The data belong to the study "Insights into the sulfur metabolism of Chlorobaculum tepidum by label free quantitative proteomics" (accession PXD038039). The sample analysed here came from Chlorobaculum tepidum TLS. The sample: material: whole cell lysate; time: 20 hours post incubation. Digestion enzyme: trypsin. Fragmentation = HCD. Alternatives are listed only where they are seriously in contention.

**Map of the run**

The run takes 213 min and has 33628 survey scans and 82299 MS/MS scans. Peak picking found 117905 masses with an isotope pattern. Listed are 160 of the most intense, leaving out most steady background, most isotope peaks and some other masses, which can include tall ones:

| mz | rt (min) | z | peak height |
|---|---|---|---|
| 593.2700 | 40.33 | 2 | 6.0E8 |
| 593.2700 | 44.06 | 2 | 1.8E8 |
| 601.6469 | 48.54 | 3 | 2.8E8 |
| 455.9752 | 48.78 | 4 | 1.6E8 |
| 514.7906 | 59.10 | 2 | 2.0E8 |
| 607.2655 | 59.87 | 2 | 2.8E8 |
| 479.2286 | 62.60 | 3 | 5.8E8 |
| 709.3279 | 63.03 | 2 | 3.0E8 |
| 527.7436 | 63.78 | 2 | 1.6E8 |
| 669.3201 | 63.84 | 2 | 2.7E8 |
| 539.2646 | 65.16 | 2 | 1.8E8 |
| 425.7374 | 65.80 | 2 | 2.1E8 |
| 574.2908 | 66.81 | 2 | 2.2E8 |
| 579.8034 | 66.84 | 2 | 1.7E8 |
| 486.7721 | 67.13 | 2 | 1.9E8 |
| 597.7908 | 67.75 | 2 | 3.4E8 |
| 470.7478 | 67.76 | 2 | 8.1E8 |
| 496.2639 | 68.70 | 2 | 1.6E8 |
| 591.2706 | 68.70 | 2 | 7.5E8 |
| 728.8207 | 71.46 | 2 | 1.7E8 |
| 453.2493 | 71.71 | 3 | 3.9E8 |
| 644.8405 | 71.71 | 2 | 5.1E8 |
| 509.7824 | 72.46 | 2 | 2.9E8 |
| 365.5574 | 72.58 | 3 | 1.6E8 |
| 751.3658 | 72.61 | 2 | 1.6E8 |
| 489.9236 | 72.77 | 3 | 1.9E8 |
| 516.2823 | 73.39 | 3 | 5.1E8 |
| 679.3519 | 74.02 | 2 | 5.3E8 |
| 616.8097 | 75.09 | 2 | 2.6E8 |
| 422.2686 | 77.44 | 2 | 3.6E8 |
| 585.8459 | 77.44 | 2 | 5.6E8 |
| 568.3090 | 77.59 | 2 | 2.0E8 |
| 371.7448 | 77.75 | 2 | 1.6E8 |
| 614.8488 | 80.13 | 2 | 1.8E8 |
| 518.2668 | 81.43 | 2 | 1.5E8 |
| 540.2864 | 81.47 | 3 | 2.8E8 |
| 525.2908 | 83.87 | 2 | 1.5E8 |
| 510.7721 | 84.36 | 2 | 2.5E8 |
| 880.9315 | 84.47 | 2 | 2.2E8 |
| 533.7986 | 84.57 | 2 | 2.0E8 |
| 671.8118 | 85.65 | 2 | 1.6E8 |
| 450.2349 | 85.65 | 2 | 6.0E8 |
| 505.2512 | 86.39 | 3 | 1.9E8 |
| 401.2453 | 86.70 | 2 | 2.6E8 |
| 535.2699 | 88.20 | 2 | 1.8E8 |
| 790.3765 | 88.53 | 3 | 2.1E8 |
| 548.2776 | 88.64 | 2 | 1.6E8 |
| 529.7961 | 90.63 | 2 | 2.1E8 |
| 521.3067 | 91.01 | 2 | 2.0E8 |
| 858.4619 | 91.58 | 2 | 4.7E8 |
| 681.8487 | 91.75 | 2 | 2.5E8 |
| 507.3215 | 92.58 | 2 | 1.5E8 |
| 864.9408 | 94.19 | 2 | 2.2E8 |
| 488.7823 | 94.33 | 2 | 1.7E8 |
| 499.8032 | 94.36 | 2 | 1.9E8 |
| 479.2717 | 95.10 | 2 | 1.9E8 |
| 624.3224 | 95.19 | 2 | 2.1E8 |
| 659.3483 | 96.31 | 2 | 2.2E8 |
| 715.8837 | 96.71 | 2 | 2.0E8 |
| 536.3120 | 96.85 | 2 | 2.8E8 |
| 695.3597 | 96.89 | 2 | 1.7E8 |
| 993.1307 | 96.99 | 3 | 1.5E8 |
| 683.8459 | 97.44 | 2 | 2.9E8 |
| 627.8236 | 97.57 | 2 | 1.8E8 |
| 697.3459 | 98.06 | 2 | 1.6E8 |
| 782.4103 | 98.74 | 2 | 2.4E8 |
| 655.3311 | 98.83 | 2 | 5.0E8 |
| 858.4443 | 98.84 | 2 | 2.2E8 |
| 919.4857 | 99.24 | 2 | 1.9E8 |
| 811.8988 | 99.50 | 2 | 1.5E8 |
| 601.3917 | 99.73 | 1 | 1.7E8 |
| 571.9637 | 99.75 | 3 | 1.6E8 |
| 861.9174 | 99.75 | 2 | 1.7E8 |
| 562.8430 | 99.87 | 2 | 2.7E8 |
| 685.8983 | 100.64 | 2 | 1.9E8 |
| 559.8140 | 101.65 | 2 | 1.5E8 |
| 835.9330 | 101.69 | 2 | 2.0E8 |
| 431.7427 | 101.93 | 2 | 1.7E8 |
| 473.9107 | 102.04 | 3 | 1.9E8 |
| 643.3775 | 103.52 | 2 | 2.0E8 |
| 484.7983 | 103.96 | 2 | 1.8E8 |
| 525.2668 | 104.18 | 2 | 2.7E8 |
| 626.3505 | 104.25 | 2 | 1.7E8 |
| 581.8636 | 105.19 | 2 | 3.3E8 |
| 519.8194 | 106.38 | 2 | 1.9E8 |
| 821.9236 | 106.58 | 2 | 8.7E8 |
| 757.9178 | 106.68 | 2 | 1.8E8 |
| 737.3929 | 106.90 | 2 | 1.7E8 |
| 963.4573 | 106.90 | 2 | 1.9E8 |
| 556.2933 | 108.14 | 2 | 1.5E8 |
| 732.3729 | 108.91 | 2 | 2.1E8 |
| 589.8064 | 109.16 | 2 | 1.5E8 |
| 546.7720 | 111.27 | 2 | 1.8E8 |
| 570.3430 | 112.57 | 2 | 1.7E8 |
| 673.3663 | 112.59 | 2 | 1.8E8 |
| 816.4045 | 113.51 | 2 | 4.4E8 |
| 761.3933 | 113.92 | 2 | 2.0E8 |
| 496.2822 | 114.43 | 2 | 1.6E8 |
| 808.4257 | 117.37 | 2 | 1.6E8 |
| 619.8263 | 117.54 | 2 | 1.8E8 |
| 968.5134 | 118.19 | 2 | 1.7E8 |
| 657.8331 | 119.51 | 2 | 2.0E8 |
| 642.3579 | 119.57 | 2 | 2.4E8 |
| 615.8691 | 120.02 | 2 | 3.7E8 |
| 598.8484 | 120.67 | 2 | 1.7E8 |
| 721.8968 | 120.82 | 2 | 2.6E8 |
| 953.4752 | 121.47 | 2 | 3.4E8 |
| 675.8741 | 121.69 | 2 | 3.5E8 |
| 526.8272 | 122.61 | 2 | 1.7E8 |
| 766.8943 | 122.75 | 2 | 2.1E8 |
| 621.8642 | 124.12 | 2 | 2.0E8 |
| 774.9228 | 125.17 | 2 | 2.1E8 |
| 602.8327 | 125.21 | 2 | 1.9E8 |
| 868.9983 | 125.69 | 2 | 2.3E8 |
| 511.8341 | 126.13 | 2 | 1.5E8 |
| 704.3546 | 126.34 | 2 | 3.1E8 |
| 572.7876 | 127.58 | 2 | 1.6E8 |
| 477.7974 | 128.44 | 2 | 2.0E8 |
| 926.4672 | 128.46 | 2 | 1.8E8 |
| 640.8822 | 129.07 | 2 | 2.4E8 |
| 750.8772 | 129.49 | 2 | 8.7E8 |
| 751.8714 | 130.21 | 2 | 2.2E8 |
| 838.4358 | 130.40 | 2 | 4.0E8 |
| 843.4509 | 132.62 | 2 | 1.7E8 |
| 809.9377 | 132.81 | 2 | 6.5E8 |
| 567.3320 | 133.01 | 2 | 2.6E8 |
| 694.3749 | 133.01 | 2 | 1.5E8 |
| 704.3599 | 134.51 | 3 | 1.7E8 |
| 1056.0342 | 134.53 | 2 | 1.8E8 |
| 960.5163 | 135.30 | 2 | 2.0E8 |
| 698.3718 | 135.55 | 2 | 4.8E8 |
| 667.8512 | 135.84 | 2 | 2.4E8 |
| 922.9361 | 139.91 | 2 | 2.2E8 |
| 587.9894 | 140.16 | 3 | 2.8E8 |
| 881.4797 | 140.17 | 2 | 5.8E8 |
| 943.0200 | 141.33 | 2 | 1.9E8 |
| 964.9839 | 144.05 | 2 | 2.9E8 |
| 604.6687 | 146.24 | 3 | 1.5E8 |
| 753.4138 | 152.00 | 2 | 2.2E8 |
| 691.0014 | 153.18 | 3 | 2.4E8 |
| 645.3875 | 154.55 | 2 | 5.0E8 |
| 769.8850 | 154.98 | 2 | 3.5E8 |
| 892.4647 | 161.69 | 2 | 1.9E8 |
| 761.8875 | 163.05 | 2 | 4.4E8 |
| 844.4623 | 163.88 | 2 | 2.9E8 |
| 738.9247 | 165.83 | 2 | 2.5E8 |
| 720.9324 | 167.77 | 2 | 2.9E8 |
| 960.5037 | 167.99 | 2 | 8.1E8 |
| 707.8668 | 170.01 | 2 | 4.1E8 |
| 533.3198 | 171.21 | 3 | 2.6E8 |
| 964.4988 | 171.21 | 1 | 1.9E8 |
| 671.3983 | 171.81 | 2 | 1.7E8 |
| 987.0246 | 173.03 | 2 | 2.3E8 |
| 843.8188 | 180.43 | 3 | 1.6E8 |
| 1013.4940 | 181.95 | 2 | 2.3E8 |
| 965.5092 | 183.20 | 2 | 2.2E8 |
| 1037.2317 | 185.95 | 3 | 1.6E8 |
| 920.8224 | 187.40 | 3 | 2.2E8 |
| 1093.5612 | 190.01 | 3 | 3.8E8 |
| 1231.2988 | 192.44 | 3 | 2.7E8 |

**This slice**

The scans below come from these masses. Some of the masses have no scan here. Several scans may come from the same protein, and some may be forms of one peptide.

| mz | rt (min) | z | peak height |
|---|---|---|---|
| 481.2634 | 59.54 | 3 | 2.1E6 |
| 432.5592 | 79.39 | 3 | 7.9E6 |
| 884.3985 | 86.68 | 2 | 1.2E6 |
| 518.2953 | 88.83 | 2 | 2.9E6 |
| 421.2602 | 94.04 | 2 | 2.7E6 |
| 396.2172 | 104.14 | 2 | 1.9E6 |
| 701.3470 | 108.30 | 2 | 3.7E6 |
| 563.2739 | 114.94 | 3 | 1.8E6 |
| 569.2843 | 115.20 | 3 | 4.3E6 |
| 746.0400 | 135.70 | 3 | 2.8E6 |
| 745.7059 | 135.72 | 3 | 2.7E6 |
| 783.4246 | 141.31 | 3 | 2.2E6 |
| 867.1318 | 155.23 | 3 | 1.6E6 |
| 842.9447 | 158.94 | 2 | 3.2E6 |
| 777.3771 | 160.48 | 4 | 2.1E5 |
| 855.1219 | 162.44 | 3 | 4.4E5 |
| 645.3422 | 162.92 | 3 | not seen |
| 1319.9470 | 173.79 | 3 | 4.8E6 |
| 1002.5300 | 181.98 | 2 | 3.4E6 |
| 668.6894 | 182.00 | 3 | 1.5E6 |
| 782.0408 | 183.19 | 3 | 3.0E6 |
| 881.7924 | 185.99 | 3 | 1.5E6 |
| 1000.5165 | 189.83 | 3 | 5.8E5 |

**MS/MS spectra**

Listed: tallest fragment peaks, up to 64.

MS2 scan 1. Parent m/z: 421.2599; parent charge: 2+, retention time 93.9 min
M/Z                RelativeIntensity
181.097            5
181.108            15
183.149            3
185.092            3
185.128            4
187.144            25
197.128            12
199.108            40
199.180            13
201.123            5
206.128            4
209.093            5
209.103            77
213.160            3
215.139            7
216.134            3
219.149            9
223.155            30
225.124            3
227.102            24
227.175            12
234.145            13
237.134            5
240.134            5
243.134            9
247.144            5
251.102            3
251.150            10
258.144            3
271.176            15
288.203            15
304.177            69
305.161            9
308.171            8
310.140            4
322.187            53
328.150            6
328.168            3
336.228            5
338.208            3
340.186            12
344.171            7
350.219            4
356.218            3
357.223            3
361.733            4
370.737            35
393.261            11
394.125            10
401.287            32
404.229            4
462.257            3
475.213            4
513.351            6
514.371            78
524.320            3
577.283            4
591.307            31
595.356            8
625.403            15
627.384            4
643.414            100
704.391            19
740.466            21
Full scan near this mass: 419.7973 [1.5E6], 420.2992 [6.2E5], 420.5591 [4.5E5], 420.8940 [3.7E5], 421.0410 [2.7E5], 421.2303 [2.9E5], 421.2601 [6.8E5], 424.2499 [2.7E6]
Proposed peptide: TPELILR - very strong
Assignments:
b2-H2O: 181.097
b2: 199.108
y2-NH3: 271.176
y2: 288.203
b3-H2O: 310.140
b3: 328.150
int(ELI-H2O): 338.208
int(PEL): 340.186
int(ELI): 356.218
y6-H2O++: 361.733
y6++: 370.737
y3: 401.287
y4: 514.371
y5-H2O: 625.403
y5: 643.414
y6: 740.466

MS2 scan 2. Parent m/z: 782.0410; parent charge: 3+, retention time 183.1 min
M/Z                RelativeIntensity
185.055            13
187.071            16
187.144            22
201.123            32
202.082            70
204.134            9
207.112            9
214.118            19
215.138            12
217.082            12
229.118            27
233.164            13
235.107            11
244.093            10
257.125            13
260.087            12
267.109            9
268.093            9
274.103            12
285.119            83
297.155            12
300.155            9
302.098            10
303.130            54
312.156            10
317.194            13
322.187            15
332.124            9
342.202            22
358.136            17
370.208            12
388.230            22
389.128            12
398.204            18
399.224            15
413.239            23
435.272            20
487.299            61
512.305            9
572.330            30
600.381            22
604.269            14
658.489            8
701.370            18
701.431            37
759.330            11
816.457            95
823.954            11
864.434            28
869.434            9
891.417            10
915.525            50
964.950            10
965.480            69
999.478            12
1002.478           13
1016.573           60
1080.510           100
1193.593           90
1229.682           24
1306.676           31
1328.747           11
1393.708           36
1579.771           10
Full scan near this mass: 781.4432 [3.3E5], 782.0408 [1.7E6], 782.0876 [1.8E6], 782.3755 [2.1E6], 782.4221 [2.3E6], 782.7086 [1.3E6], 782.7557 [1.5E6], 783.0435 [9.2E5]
Proposed peptide: SNTIFSDGESLLDTYEHLFR - very strong
Assignments:
b2-NH3: 185.055
int(GE): 187.071
int(TI-CO): 187.144
int(SL): 201.123
b2: 202.082
int(FS-CO): 207.112
int(TI): 215.138
int(ES): 217.082
int(FS): 235.107
int(SDG): 260.087
int(EH): 267.109
int(GES): 274.103
b3-H2O: 285.119
int(DGE): 302.098
b3: 303.130
y2: 322.187
int(SDGE): 389.128
b4-H2O: 398.204
y3: 435.272
y4: 572.330
y5: 701.370
y6: 864.434
y15++: 891.417
y16++: 964.950
y7: 965.480
y8: 1080.510
y9: 1193.593
y10: 1306.676
y11: 1393.708
y13: 1579.771
Apparently also in the isolation window: LDIAVNDQFVNVTVDTIVAAAR [z=3] - b2 229.118, y3 317.194, b3 342.202, y4 388.230, b4 413.239, y5 487.299, b5 512.305, y6 600.381, y7 701.431, y8 816.457, b8 869.434, y9 915.525, y10 1016.573, y12 1229.682, y13 1328.747

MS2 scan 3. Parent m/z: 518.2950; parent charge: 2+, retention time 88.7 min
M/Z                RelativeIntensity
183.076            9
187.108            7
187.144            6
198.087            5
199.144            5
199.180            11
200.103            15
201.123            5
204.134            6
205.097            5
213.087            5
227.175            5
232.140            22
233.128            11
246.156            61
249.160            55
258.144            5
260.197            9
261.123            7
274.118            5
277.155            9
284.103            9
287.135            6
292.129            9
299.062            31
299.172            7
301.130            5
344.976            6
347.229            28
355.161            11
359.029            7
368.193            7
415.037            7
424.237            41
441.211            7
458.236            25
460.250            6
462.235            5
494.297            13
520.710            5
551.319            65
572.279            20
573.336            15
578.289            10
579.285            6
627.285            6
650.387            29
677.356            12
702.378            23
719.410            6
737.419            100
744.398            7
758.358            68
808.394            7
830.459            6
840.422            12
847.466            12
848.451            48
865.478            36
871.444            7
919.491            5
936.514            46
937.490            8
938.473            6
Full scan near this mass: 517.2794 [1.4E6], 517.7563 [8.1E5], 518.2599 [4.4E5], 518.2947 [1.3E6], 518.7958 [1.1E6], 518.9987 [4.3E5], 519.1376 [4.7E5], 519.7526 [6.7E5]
Proposed peptide: VAQSVGFSLK - very strong
Assignments:
int(SV): 187.108
int(AQ): 200.103
int(SL): 201.123
int(GF): 205.097
y2: 260.197
int(GFS-H2O): 274.118
int(AQS): 287.135
int(GFS): 292.129
b3: 299.172
y3: 347.229
b4-H2O: 368.193
y8-H2O++: 424.237
y9-NH3++: 460.250
y4: 494.297
y5: 551.319
y6: 650.387
y7-H2O: 719.410
y7: 737.419
y8-H2O: 847.466
y8-NH3: 848.451
y8: 865.478
y9-NH3: 919.491
y9: 936.514
Apparently also in the isolation window: YIWNPDAR [z=2] - y2 246.156, b2 277.155, y4 458.236, y5 572.279, y6 758.358, y7 871.444

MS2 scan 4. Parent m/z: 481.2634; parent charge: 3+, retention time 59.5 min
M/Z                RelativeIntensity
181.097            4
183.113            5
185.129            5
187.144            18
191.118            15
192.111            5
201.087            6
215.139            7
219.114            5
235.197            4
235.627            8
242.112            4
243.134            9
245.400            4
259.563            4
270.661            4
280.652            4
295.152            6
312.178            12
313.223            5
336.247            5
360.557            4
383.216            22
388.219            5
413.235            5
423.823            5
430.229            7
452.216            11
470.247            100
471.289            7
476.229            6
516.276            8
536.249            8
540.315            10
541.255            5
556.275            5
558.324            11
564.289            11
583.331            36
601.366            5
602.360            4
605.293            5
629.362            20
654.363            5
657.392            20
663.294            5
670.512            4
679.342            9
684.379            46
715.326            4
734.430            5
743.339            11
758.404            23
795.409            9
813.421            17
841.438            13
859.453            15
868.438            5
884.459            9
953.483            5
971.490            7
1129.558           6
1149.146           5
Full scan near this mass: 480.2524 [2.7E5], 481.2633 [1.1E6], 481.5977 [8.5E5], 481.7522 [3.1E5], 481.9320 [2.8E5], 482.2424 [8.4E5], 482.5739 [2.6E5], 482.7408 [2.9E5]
Proposed peptide: KALSASAETLSAHR - very strong
Assignments:
b2-NH3: 183.113
int(AL): 185.129
int(TL-CO): 187.144
y3++: 192.111
int(AE): 201.087
int(TL): 215.139
y4++: 235.627
b6-H2O++: 270.661
y2-NH3: 295.152
y2: 312.178
b3: 313.223
y3: 383.216
b9++: 430.229
y4: 470.247
b5: 471.289
b6-H2O: 540.315
y11-H2O++: 556.275
b6: 558.324
y5: 583.331
a7: 601.366
b7: 629.362
y6: 684.379
b8: 758.404
y7-H2O: 795.409
y7: 813.421
b9-H2O: 841.438
b9: 859.453
y8: 884.459
y9-H2O: 953.483
y9: 971.490
y11: 1129.558

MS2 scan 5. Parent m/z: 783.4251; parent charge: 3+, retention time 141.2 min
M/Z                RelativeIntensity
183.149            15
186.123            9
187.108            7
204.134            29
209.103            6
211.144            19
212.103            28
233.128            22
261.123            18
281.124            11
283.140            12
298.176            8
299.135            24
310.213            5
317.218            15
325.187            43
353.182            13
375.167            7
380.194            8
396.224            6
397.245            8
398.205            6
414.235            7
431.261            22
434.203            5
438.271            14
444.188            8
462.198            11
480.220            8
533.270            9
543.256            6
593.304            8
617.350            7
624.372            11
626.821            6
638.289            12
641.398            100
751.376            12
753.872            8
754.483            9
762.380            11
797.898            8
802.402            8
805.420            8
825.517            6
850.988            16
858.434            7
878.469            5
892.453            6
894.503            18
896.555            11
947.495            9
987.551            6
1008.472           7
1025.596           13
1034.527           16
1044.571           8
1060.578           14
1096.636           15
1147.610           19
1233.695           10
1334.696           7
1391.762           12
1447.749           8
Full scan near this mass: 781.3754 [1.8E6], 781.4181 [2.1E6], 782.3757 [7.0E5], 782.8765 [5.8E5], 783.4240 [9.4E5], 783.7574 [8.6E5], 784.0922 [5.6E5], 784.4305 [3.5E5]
Proposed peptide: YPNSVSPLVSAHAEAAIPLNLGK - very strong
Assignments:
int(PL-CO): 183.149
y2-H2O: 186.123
y2-NH3: 187.108
y2: 204.134
int(AH): 209.103
int(PL): 211.144
int(PN): 212.103
a2: 233.128
b2: 261.123
int(PNS-H2O): 281.124
int(SPL): 298.176
int(PNS): 299.135
int(PLV): 310.213
y3: 317.218
int(PLN): 325.187
b3: 375.167
int(VSPL): 397.245
int(PNSV): 398.205
y4-NH3: 414.235
y4: 431.261
a4: 434.203
int(IPLN): 438.271
b4-H2O: 444.188
b4: 462.198
b5-H2O: 543.256
y12++: 617.350
y6-NH3: 624.372
b12++: 626.821
y6: 641.398
y7: 754.483
b15++: 762.380
b16++: 797.898
y8: 825.517
y17++: 850.988
b8: 858.434
y18++: 894.503
y9: 896.555
y20++: 987.551
y10: 1025.596
y21++: 1044.571
y11: 1096.636
y12: 1233.695
y14: 1391.762

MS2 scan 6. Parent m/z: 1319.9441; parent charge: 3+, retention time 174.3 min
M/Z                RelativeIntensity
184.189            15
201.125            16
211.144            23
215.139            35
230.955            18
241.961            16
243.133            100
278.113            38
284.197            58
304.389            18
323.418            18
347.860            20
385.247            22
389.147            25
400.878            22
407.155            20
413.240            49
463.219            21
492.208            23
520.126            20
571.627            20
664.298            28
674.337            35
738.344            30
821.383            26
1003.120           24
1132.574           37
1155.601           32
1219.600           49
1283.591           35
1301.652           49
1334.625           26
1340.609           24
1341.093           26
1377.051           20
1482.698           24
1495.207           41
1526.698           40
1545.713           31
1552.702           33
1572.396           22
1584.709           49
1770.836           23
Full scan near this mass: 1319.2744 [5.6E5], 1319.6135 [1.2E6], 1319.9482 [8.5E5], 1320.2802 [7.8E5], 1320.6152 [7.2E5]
Proposed peptide: unassigned

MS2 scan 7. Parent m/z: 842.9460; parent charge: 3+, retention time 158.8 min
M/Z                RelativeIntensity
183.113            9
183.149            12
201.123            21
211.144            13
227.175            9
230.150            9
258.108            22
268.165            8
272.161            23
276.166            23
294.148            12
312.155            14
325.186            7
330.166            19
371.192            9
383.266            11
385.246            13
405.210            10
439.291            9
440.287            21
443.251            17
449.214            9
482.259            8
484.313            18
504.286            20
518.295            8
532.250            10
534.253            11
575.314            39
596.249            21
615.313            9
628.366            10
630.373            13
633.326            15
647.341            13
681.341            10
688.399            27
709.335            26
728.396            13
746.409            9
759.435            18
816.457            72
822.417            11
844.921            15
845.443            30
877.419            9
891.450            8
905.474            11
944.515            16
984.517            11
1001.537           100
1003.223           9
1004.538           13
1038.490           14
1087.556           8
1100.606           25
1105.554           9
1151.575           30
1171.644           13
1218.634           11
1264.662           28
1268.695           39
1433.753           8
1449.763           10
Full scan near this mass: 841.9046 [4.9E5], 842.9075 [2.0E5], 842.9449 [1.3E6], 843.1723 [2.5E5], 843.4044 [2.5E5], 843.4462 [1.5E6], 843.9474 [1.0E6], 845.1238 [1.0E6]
Proposed peptide: no peptide assigned

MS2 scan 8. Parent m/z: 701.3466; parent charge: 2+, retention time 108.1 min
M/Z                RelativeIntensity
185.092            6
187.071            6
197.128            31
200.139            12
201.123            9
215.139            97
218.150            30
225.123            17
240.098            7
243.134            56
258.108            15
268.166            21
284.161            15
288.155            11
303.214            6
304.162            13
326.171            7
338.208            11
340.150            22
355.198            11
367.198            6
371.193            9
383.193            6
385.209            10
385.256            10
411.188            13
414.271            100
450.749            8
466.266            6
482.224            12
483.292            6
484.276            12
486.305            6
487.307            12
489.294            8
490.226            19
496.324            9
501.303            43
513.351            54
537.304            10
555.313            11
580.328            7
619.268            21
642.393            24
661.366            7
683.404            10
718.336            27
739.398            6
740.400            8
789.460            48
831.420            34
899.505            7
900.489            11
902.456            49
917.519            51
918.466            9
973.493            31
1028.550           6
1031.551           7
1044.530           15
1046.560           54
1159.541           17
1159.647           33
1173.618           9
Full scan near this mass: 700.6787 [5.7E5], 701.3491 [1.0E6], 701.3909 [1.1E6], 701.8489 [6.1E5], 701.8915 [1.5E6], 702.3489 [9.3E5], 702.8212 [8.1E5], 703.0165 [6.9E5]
Proposed peptide: ELDAAALVEGEER - very strong
Assignments:
a2: 215.139
b2-H2O: 225.123
b2: 243.134
int(DAA): 258.108
y2: 304.162
b3-H2O: 340.150
int(LDAA): 371.193
b4-H2O: 411.188
b5-H2O: 482.224
y4: 490.226
y5: 619.268
y6: 718.336
y7: 831.420
y8: 902.456
y9: 973.493
y10: 1044.530

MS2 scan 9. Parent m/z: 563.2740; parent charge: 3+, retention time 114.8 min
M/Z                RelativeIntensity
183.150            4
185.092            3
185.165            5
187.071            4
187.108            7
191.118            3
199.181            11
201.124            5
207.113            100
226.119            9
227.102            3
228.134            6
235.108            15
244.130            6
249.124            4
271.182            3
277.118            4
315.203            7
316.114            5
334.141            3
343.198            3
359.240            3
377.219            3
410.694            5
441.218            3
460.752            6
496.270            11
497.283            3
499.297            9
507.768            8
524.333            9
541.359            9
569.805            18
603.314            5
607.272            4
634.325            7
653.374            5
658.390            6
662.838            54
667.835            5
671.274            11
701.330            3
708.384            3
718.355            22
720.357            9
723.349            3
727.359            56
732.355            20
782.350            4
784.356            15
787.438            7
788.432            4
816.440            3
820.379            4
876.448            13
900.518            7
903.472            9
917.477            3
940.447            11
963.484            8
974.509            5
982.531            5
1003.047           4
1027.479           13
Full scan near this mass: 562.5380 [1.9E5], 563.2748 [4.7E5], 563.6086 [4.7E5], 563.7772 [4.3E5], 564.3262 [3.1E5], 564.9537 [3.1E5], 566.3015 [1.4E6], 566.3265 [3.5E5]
Proposed peptide: SFEGEFASYEPLRR - very strong
Assignments:
int(EG): 187.071
a2: 207.113
int(EP): 227.102
b2: 235.108
int(FE-CO): 249.124
y4++: 271.182
int(FE): 277.118
int(EGE): 316.114
int(FEG): 334.141
y7++: 460.752
y8++: 496.270
y4-NH3: 524.333
y4: 541.359
y9++: 569.805
y10++: 634.325
y5-NH3: 653.374
y11++: 662.838
y12-H2O++: 718.355
y12++: 727.359
y6-NH3: 816.440
y7-NH3: 903.472
y8-NH3: 974.509
Apparently also in the isolation window: VSGVLDDFM[Oxidation]K [z=2] - b2 187.108, b3 244.130, b4 343.198, y3 441.218, y5 671.274, y6 784.356, y8 940.447, y9 1027.479

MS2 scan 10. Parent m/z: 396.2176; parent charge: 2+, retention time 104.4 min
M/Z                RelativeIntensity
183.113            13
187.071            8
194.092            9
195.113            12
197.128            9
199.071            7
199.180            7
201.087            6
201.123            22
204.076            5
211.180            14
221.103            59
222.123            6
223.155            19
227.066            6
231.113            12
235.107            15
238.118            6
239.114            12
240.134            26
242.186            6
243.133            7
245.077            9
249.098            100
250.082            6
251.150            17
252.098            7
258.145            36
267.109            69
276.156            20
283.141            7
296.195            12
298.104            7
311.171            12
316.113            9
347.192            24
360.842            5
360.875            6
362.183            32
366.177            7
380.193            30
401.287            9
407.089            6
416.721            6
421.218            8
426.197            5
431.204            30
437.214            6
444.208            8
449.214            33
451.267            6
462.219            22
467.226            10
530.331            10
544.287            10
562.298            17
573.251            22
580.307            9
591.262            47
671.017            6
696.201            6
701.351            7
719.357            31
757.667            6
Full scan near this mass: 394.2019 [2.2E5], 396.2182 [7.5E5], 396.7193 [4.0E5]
Proposed peptide: no peptide assigned
Part of the spectrum fits: GLEHLSLLKEDAEK [z=4] - y2 276.156, y3 347.192, b4 437.214, y4 462.219, y5 591.262, y6 719.357

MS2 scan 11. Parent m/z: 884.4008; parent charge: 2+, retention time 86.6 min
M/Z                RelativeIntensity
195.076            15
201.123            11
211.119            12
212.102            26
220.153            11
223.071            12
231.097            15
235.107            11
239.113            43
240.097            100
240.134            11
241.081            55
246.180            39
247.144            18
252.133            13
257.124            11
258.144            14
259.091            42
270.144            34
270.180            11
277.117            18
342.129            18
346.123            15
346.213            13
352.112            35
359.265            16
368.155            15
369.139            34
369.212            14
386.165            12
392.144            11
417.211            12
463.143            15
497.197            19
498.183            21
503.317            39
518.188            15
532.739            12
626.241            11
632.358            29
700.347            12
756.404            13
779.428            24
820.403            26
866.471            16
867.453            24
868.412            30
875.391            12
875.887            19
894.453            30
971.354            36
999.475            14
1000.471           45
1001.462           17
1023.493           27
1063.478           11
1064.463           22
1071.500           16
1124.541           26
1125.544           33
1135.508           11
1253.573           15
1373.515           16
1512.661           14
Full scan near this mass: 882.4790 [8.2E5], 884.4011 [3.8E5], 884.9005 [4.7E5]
Proposed peptide: QQEEETEDFEGSIVK - very strong
Assignments:
int(SI): 201.123
int(ET): 231.097
b2-H2O: 239.113
b2-NH3: 240.097
int(GSI-H2O): 240.134
int(EE-H2O): 241.081
y2: 246.180
b2: 257.124
int(GSI): 258.144
int(EE): 259.091
int(FE): 277.117
int(TED): 346.123
y3: 359.265
b3-H2O: 368.155
b3-NH3: 369.139
b3: 386.165
int(EDF): 392.144
b4-H2O: 497.197
b4-NH3: 498.183
y5: 503.317
b5-H2O: 626.241
y6: 632.358
y7: 779.428
prec-H2O++: 875.391
prec-NH3++: 875.887
y8: 894.453
b8-H2O: 971.354
y9: 1023.493
y10: 1124.541
y10 isotope: 1125.544
y11: 1253.573

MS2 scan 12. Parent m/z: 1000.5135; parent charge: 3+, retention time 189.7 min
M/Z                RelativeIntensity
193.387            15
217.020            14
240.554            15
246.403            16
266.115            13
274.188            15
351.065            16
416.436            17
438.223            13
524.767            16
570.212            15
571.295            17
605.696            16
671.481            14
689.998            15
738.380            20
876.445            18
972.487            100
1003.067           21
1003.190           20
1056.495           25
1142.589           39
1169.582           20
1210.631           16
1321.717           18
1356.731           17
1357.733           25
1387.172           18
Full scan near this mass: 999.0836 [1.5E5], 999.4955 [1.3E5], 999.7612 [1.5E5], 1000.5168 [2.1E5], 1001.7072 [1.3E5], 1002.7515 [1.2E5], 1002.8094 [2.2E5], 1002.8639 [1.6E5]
Proposed peptide: EAAERLEQEIMTGLATLGIPHSTFEVR via the M+1 peak - strong
Assignments:
y2: 274.188
y7++: 438.223
y6: 738.380
y8: 972.487
b9: 1056.495
y10: 1142.589
b10: 1169.582
y12: 1356.731
y12 isotope: 1357.733

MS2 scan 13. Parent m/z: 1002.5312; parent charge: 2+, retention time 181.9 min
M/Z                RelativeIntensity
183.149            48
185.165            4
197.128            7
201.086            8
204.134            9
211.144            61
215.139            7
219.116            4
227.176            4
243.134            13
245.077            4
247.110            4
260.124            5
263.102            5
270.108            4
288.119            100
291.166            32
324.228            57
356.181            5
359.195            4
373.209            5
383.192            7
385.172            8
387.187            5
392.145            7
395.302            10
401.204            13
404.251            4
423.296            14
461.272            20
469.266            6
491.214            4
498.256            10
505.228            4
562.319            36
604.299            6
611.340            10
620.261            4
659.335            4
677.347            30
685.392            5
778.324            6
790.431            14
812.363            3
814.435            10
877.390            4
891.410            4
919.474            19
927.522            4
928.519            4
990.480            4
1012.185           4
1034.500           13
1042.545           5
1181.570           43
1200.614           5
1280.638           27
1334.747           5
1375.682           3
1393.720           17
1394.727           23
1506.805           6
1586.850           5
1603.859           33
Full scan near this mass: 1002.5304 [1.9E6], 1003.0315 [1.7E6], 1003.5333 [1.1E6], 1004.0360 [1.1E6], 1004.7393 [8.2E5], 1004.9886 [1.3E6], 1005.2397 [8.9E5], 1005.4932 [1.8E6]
Proposed peptide: SAELPILVFDEIDTGISGK - very strong
Assignments:
int(LP-CO): 183.149
int(AE): 201.086
y2: 204.134
int(LP): 211.144
int(EL-CO): 215.139
int(IL): 227.176
int(EL): 243.134
int(DE): 245.077
a3: 260.124
int(FD): 263.102
b3-H2O: 270.108
b3: 288.119
y3: 291.166
int(LPI): 324.228
int(TGIS): 359.195
a4: 373.209
b4-H2O: 383.192
int(IDTG): 387.187
int(FDE): 392.145
b4: 401.204
y4: 404.251
int(PILV): 423.296
y5: 461.272
int(VFDE): 491.214
b5: 498.256
int(FDEI): 505.228
y6: 562.319
b6: 611.340
y7-H2O: 659.335
y7: 677.347
int(PILVFD): 685.392
y8: 790.431
y9: 919.474
y10: 1034.500
y11: 1181.570
y12: 1280.638
y13: 1393.720
y13 isotope: 1394.727
y14: 1506.805
y15: 1603.859

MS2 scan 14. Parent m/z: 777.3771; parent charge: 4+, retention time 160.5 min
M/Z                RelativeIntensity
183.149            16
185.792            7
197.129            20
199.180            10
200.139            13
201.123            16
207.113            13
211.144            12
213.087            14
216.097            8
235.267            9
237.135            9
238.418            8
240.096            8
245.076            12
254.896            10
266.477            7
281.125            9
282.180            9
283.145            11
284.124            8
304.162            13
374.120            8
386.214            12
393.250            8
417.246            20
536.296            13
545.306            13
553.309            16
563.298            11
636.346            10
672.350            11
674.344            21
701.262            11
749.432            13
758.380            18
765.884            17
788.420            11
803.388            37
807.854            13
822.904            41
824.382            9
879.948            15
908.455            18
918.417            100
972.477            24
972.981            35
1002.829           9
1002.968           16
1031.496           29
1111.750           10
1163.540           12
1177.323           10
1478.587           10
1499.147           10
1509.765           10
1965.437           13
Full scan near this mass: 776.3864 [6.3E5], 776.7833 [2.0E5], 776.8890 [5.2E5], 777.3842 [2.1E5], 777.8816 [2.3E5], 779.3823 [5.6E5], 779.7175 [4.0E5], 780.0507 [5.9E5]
Proposed peptide: KAVIEAVFGGEHYENIGEMLDEEQIER via the M+1 peak - strong
Assignments:
b2: 200.139
int(DE): 245.076
b3-NH3: 282.180
y2: 304.162
int(DEE): 374.120
y3: 417.246
y4: 545.306
y5: 674.344
b14++: 765.884
y6: 803.388
b15++: 822.904
y7: 918.417
b18++: 972.477
b18++ isotope: 972.981
y8: 1031.496

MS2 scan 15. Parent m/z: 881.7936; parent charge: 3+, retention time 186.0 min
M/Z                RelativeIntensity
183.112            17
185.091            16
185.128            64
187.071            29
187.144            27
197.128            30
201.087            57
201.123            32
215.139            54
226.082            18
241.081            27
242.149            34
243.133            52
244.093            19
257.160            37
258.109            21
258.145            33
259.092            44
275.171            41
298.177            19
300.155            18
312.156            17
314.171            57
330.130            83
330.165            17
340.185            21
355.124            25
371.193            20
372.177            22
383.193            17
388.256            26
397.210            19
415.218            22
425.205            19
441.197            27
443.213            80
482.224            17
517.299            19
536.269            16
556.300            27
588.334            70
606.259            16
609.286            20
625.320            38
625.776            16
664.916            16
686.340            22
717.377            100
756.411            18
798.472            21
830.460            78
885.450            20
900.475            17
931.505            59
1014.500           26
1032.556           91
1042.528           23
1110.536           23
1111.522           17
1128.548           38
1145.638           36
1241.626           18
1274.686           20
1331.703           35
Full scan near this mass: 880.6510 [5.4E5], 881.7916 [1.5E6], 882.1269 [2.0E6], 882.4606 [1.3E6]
Proposed peptide: LAEELSLEENLAGELTTIEAEIQK - very strong
Assignments:
int(LS-H2O): 183.112
b2: 185.128
int(GE): 187.071
int(LT-CO): 187.144
int(LT-H2O): 197.128
int(AE): 201.087
int(LS): 201.123
int(LT): 215.139
int(EN-H2O): 226.082
int(EE-H2O): 241.081
int(IQ): 242.149
int(EL): 243.133
int(EN): 244.093
y2-H2O: 257.160
int(AGE): 258.109
y2-NH3: 258.145
int(EE): 259.092
y2: 275.171
int(GEL): 300.155
int(ELS-H2O): 312.156
b3: 314.171
int(AEE): 330.130
int(ELS): 330.165
int(EIQ): 371.193
int(EEL): 372.177
y3: 388.256
a4: 415.218
b4-H2O: 425.205
b4: 443.213
y4: 517.299
b5: 556.300
y5: 588.334
b6-H2O: 625.320
y6: 717.377
b7: 756.411
y7: 830.460
b8: 885.450
y8: 931.505
b9: 1014.500
y9: 1032.556
b10-H2O: 1110.536
b10-NH3: 1111.522
b10: 1128.548
y10: 1145.638
b11: 1241.626
y11: 1274.686
y12: 1331.703

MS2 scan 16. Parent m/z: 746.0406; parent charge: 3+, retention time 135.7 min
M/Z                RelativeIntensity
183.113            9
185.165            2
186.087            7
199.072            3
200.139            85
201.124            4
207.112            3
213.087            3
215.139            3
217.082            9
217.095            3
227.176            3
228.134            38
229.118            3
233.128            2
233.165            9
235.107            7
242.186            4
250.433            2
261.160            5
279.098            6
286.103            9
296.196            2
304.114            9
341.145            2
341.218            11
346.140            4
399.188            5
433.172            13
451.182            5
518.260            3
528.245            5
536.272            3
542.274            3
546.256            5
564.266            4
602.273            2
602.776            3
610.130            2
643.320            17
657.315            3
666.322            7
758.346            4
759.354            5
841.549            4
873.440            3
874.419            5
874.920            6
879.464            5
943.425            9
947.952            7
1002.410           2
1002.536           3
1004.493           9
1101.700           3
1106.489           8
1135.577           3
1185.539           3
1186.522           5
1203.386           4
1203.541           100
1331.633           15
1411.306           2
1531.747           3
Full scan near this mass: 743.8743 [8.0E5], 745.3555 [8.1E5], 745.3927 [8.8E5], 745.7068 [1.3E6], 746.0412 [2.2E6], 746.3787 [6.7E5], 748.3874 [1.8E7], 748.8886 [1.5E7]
Proposed peptide: NIIFSESIKPYGQDTYFGR via the M+1 peak - very strong
Assignments:
int(SI-H2O): 183.113
int(GQ): 186.087
int(SE-H2O): 199.072
a2: 200.139
int(SI): 201.124
int(FS-CO): 207.112
int(SE): 217.082
int(FS-H2O): 217.095
int(II): 227.176
b2: 228.134
int(IF-CO): 233.165
int(FS): 235.107
int(IK): 242.186
int(IF): 261.160
int(SES-H2O): 286.103
int(SES): 304.114
b3: 341.218
int(FSES): 451.182
y4: 542.274
y10++: 602.273
y10++ isotope: 602.776
y5: 643.320
y11-H2O++: 657.315
y11++: 666.322
y6: 758.346
y6 isotope: 759.354
y15++: 874.419
y15++ isotope: 874.920
y8: 943.425
y16++: 947.952
y17++: 1004.493
y9: 1106.489
y10-H2O: 1185.539
y10-NH3: 1186.522
y10: 1203.541
y11: 1331.633
y13: 1531.747

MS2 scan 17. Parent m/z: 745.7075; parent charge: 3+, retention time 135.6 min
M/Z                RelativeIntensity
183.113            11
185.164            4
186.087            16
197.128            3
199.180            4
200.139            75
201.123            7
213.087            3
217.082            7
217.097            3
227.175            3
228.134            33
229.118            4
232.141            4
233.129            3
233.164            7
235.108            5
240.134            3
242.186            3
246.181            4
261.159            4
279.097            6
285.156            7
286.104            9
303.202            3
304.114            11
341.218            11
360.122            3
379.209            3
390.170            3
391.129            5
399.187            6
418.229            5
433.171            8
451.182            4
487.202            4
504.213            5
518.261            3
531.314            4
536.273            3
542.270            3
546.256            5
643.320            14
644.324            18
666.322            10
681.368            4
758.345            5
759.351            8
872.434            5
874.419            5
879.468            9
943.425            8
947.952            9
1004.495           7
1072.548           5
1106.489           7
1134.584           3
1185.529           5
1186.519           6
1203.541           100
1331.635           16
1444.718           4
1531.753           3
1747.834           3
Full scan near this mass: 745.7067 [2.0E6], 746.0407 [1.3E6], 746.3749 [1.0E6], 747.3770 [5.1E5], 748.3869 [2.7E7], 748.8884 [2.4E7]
Proposed peptide: NIIFSESIKPYGQDTYFGR - very strong
Assignments:
int(SI-H2O): 183.113
int(GQ): 186.087
int(II-CO): 199.180
a2: 200.139
int(SI): 201.123
int(SE): 217.082
int(FS-H2O): 217.097
int(II): 227.175
b2: 228.134
y2: 232.141
int(IF-CO): 233.164
int(FS): 235.108
int(IK): 242.186
int(IF): 261.159
int(SES-H2O): 286.104
int(SES): 304.114
b3: 341.218
y3: 379.209
int(FSES): 451.182
y4: 542.270
y5: 643.320
y11++: 666.322
y6: 758.345
y15++: 874.419
y8: 943.425
y16++: 947.952
y17++: 1004.495
y9: 1106.489
y10-H2O: 1185.529
y10-NH3: 1186.519
y10: 1203.541
y11: 1331.635
y12: 1444.718
y13: 1531.753
y15: 1747.834

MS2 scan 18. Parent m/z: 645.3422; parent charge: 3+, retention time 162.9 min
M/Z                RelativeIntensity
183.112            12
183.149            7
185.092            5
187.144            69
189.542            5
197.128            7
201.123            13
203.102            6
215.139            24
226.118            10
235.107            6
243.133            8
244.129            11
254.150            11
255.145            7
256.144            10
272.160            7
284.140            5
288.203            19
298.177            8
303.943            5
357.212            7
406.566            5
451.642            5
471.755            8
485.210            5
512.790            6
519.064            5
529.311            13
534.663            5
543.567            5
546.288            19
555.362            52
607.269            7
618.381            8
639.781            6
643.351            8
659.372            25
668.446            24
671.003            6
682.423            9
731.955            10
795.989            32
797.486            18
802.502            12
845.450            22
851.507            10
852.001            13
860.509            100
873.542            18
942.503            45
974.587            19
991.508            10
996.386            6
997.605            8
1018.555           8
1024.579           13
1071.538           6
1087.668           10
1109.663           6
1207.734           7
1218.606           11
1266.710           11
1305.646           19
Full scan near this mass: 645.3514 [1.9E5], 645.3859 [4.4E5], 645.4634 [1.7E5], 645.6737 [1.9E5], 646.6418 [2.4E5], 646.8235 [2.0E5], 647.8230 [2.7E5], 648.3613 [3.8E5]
Proposed peptide: LSAIDKSFEPWLEELR via the M+1 peak - very strong
Assignments:
b2-H2O: 183.112
b2: 201.123
b3-H2O: 254.150
b3: 272.160
y2: 288.203
int(IDK): 357.212
y7++: 471.755
y4: 546.288
y5: 659.372
y6: 845.450
y7: 942.503
b9: 991.508
y8: 1071.538
y9: 1218.606
y10: 1305.646

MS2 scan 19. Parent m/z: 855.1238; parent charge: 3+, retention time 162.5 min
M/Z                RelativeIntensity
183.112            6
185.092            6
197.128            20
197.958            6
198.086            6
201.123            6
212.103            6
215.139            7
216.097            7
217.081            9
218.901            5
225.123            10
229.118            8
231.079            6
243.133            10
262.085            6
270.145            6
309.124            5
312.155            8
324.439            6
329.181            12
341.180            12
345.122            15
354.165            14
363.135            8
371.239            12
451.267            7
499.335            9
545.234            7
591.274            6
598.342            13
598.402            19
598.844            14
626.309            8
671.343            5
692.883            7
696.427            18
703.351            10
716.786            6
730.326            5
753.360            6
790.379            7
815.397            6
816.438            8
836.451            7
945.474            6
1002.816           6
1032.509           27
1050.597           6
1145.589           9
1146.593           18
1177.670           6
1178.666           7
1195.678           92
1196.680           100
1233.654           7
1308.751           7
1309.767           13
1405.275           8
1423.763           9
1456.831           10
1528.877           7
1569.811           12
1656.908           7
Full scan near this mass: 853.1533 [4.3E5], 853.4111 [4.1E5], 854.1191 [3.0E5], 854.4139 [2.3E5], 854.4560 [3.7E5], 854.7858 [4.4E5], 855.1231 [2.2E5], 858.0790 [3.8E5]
Proposed peptide: not identified
Part of the spectrum fits: GGM[Oxidation]TVSLSGVEAFLPGSQIDVKPVR [z=3] - b3 262.085, b4 363.135, y3 371.239, y4 499.335, y5 598.402, y11 1195.678

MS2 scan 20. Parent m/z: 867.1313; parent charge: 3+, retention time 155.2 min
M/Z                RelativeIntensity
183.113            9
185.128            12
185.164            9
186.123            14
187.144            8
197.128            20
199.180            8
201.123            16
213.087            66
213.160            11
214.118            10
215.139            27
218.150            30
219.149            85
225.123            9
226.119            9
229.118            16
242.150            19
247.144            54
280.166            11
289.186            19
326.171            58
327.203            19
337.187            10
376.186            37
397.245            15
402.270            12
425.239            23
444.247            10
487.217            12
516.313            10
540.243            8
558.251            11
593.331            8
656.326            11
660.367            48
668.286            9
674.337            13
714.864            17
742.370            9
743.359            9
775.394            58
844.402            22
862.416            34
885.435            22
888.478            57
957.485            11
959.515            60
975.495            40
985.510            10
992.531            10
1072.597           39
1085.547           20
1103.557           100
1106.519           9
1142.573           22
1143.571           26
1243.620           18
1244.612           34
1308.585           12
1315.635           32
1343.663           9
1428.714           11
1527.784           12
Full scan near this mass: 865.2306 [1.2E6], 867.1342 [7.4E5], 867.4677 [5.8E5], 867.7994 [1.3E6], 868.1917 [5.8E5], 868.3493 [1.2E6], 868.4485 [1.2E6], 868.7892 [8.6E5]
Proposed peptide: KSDLTESTLQPDLVLAIDGSNLAAK - very strong
Assignments:
int(LA): 185.128
int(LV-CO): 185.164
int(LT-CO): 187.144
int(LT-H2O): 197.128
y2-NH3: 201.123
int(PD): 213.087
int(LV): 213.160
int(LT): 215.139
y2: 218.150
int(QP): 226.119
int(DL): 229.118
int(LQ): 242.150
y3: 289.186
int(PDL): 326.171
y4: 402.270
int(PDLV): 425.239
b4: 444.247
y5: 516.313
b6-H2O: 656.326
y7: 660.367
b6: 674.337
b13++: 714.864
b7-H2O: 743.359
y8: 775.394
b8-H2O: 844.402
b8: 862.416
y9: 888.478
b9-H2O: 957.485
y10: 959.515
b9: 975.495
y11: 1072.597
b10-H2O: 1085.547
b10: 1103.557
b12: 1315.635
b13: 1428.714
b14: 1527.784

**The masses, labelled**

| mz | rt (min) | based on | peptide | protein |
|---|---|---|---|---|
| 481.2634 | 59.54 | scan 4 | KALSASAETLSAHR | recN |
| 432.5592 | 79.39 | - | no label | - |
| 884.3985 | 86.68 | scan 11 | QQEEETEDFEGSIVK | NurA domain-containing protein (Q8KB75) |
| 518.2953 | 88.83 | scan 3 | VAQSVGFSLK | recN |
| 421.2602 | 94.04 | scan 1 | TPELILR | recN |
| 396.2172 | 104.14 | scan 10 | no label | - |
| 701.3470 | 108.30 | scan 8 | ELDAAALVEGEER | recN |
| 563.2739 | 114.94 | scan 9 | SFEGEFASYEPLRR | NurA domain-containing protein (Q8KB75) |
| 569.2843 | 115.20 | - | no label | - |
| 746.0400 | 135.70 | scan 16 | NIIFSESIKPYGQDTYFGR via the M+1 peak | NurA domain-containing protein (Q8KB75) |
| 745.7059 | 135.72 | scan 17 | NIIFSESIKPYGQDTYFGR | NurA domain-containing protein (Q8KB75) |
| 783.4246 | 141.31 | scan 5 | YPNSVSPLVSAHAEAAIPLNLGK | NurA domain-containing protein (Q8KB75) |
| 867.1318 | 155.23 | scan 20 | KSDLTESTLQPDLVLAIDGSNLAAK | NurA domain-containing protein (Q8KB75) |
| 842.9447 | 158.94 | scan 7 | no label | - |
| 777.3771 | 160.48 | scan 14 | KAVIEAVFGGEHYENIGEMLDEEQIER via the M+1 peak | recN |
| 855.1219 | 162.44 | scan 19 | no label | - |
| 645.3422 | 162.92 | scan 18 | LSAIDKSFEPWLEELR via the M+1 peak | recN |
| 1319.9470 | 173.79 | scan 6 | no label | - |
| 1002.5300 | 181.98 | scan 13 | SAELPILVFDEIDTGISGK | recN |
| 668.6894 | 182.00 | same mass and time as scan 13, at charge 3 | SAELPILVFDEIDTGISGK | recN |
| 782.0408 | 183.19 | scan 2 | SNTIFSDGESLLDTYEHLFR | NurA domain-containing protein (Q8KB75) |
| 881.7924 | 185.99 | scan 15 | LAEELSLEENLAGELTTIEAEIQK | recN |
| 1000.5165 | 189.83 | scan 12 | EAAERLEQEIMTGLATLGIPHSTFEVR via the M+1 peak | recN |

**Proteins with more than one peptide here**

- Scans 1, 3, 4, 8, 12, 13, 14, 15 and 18: 9 peptides of DNA repair protein RecN (recN, Q8KC12). These scans cover residues 61-94, 196-208, 255-270, 328-351, 354-367, 369-395 and 461-489 of its 568 residues.
- Scans 2, 5, 9, 11, 16, 17 and 20: 6 peptides of NurA domain-containing protein (CT1914, Q8KB75). These scans cover residues 2-15, 33-72, 151-170, 347-365 and 417-439 of its 455 residues.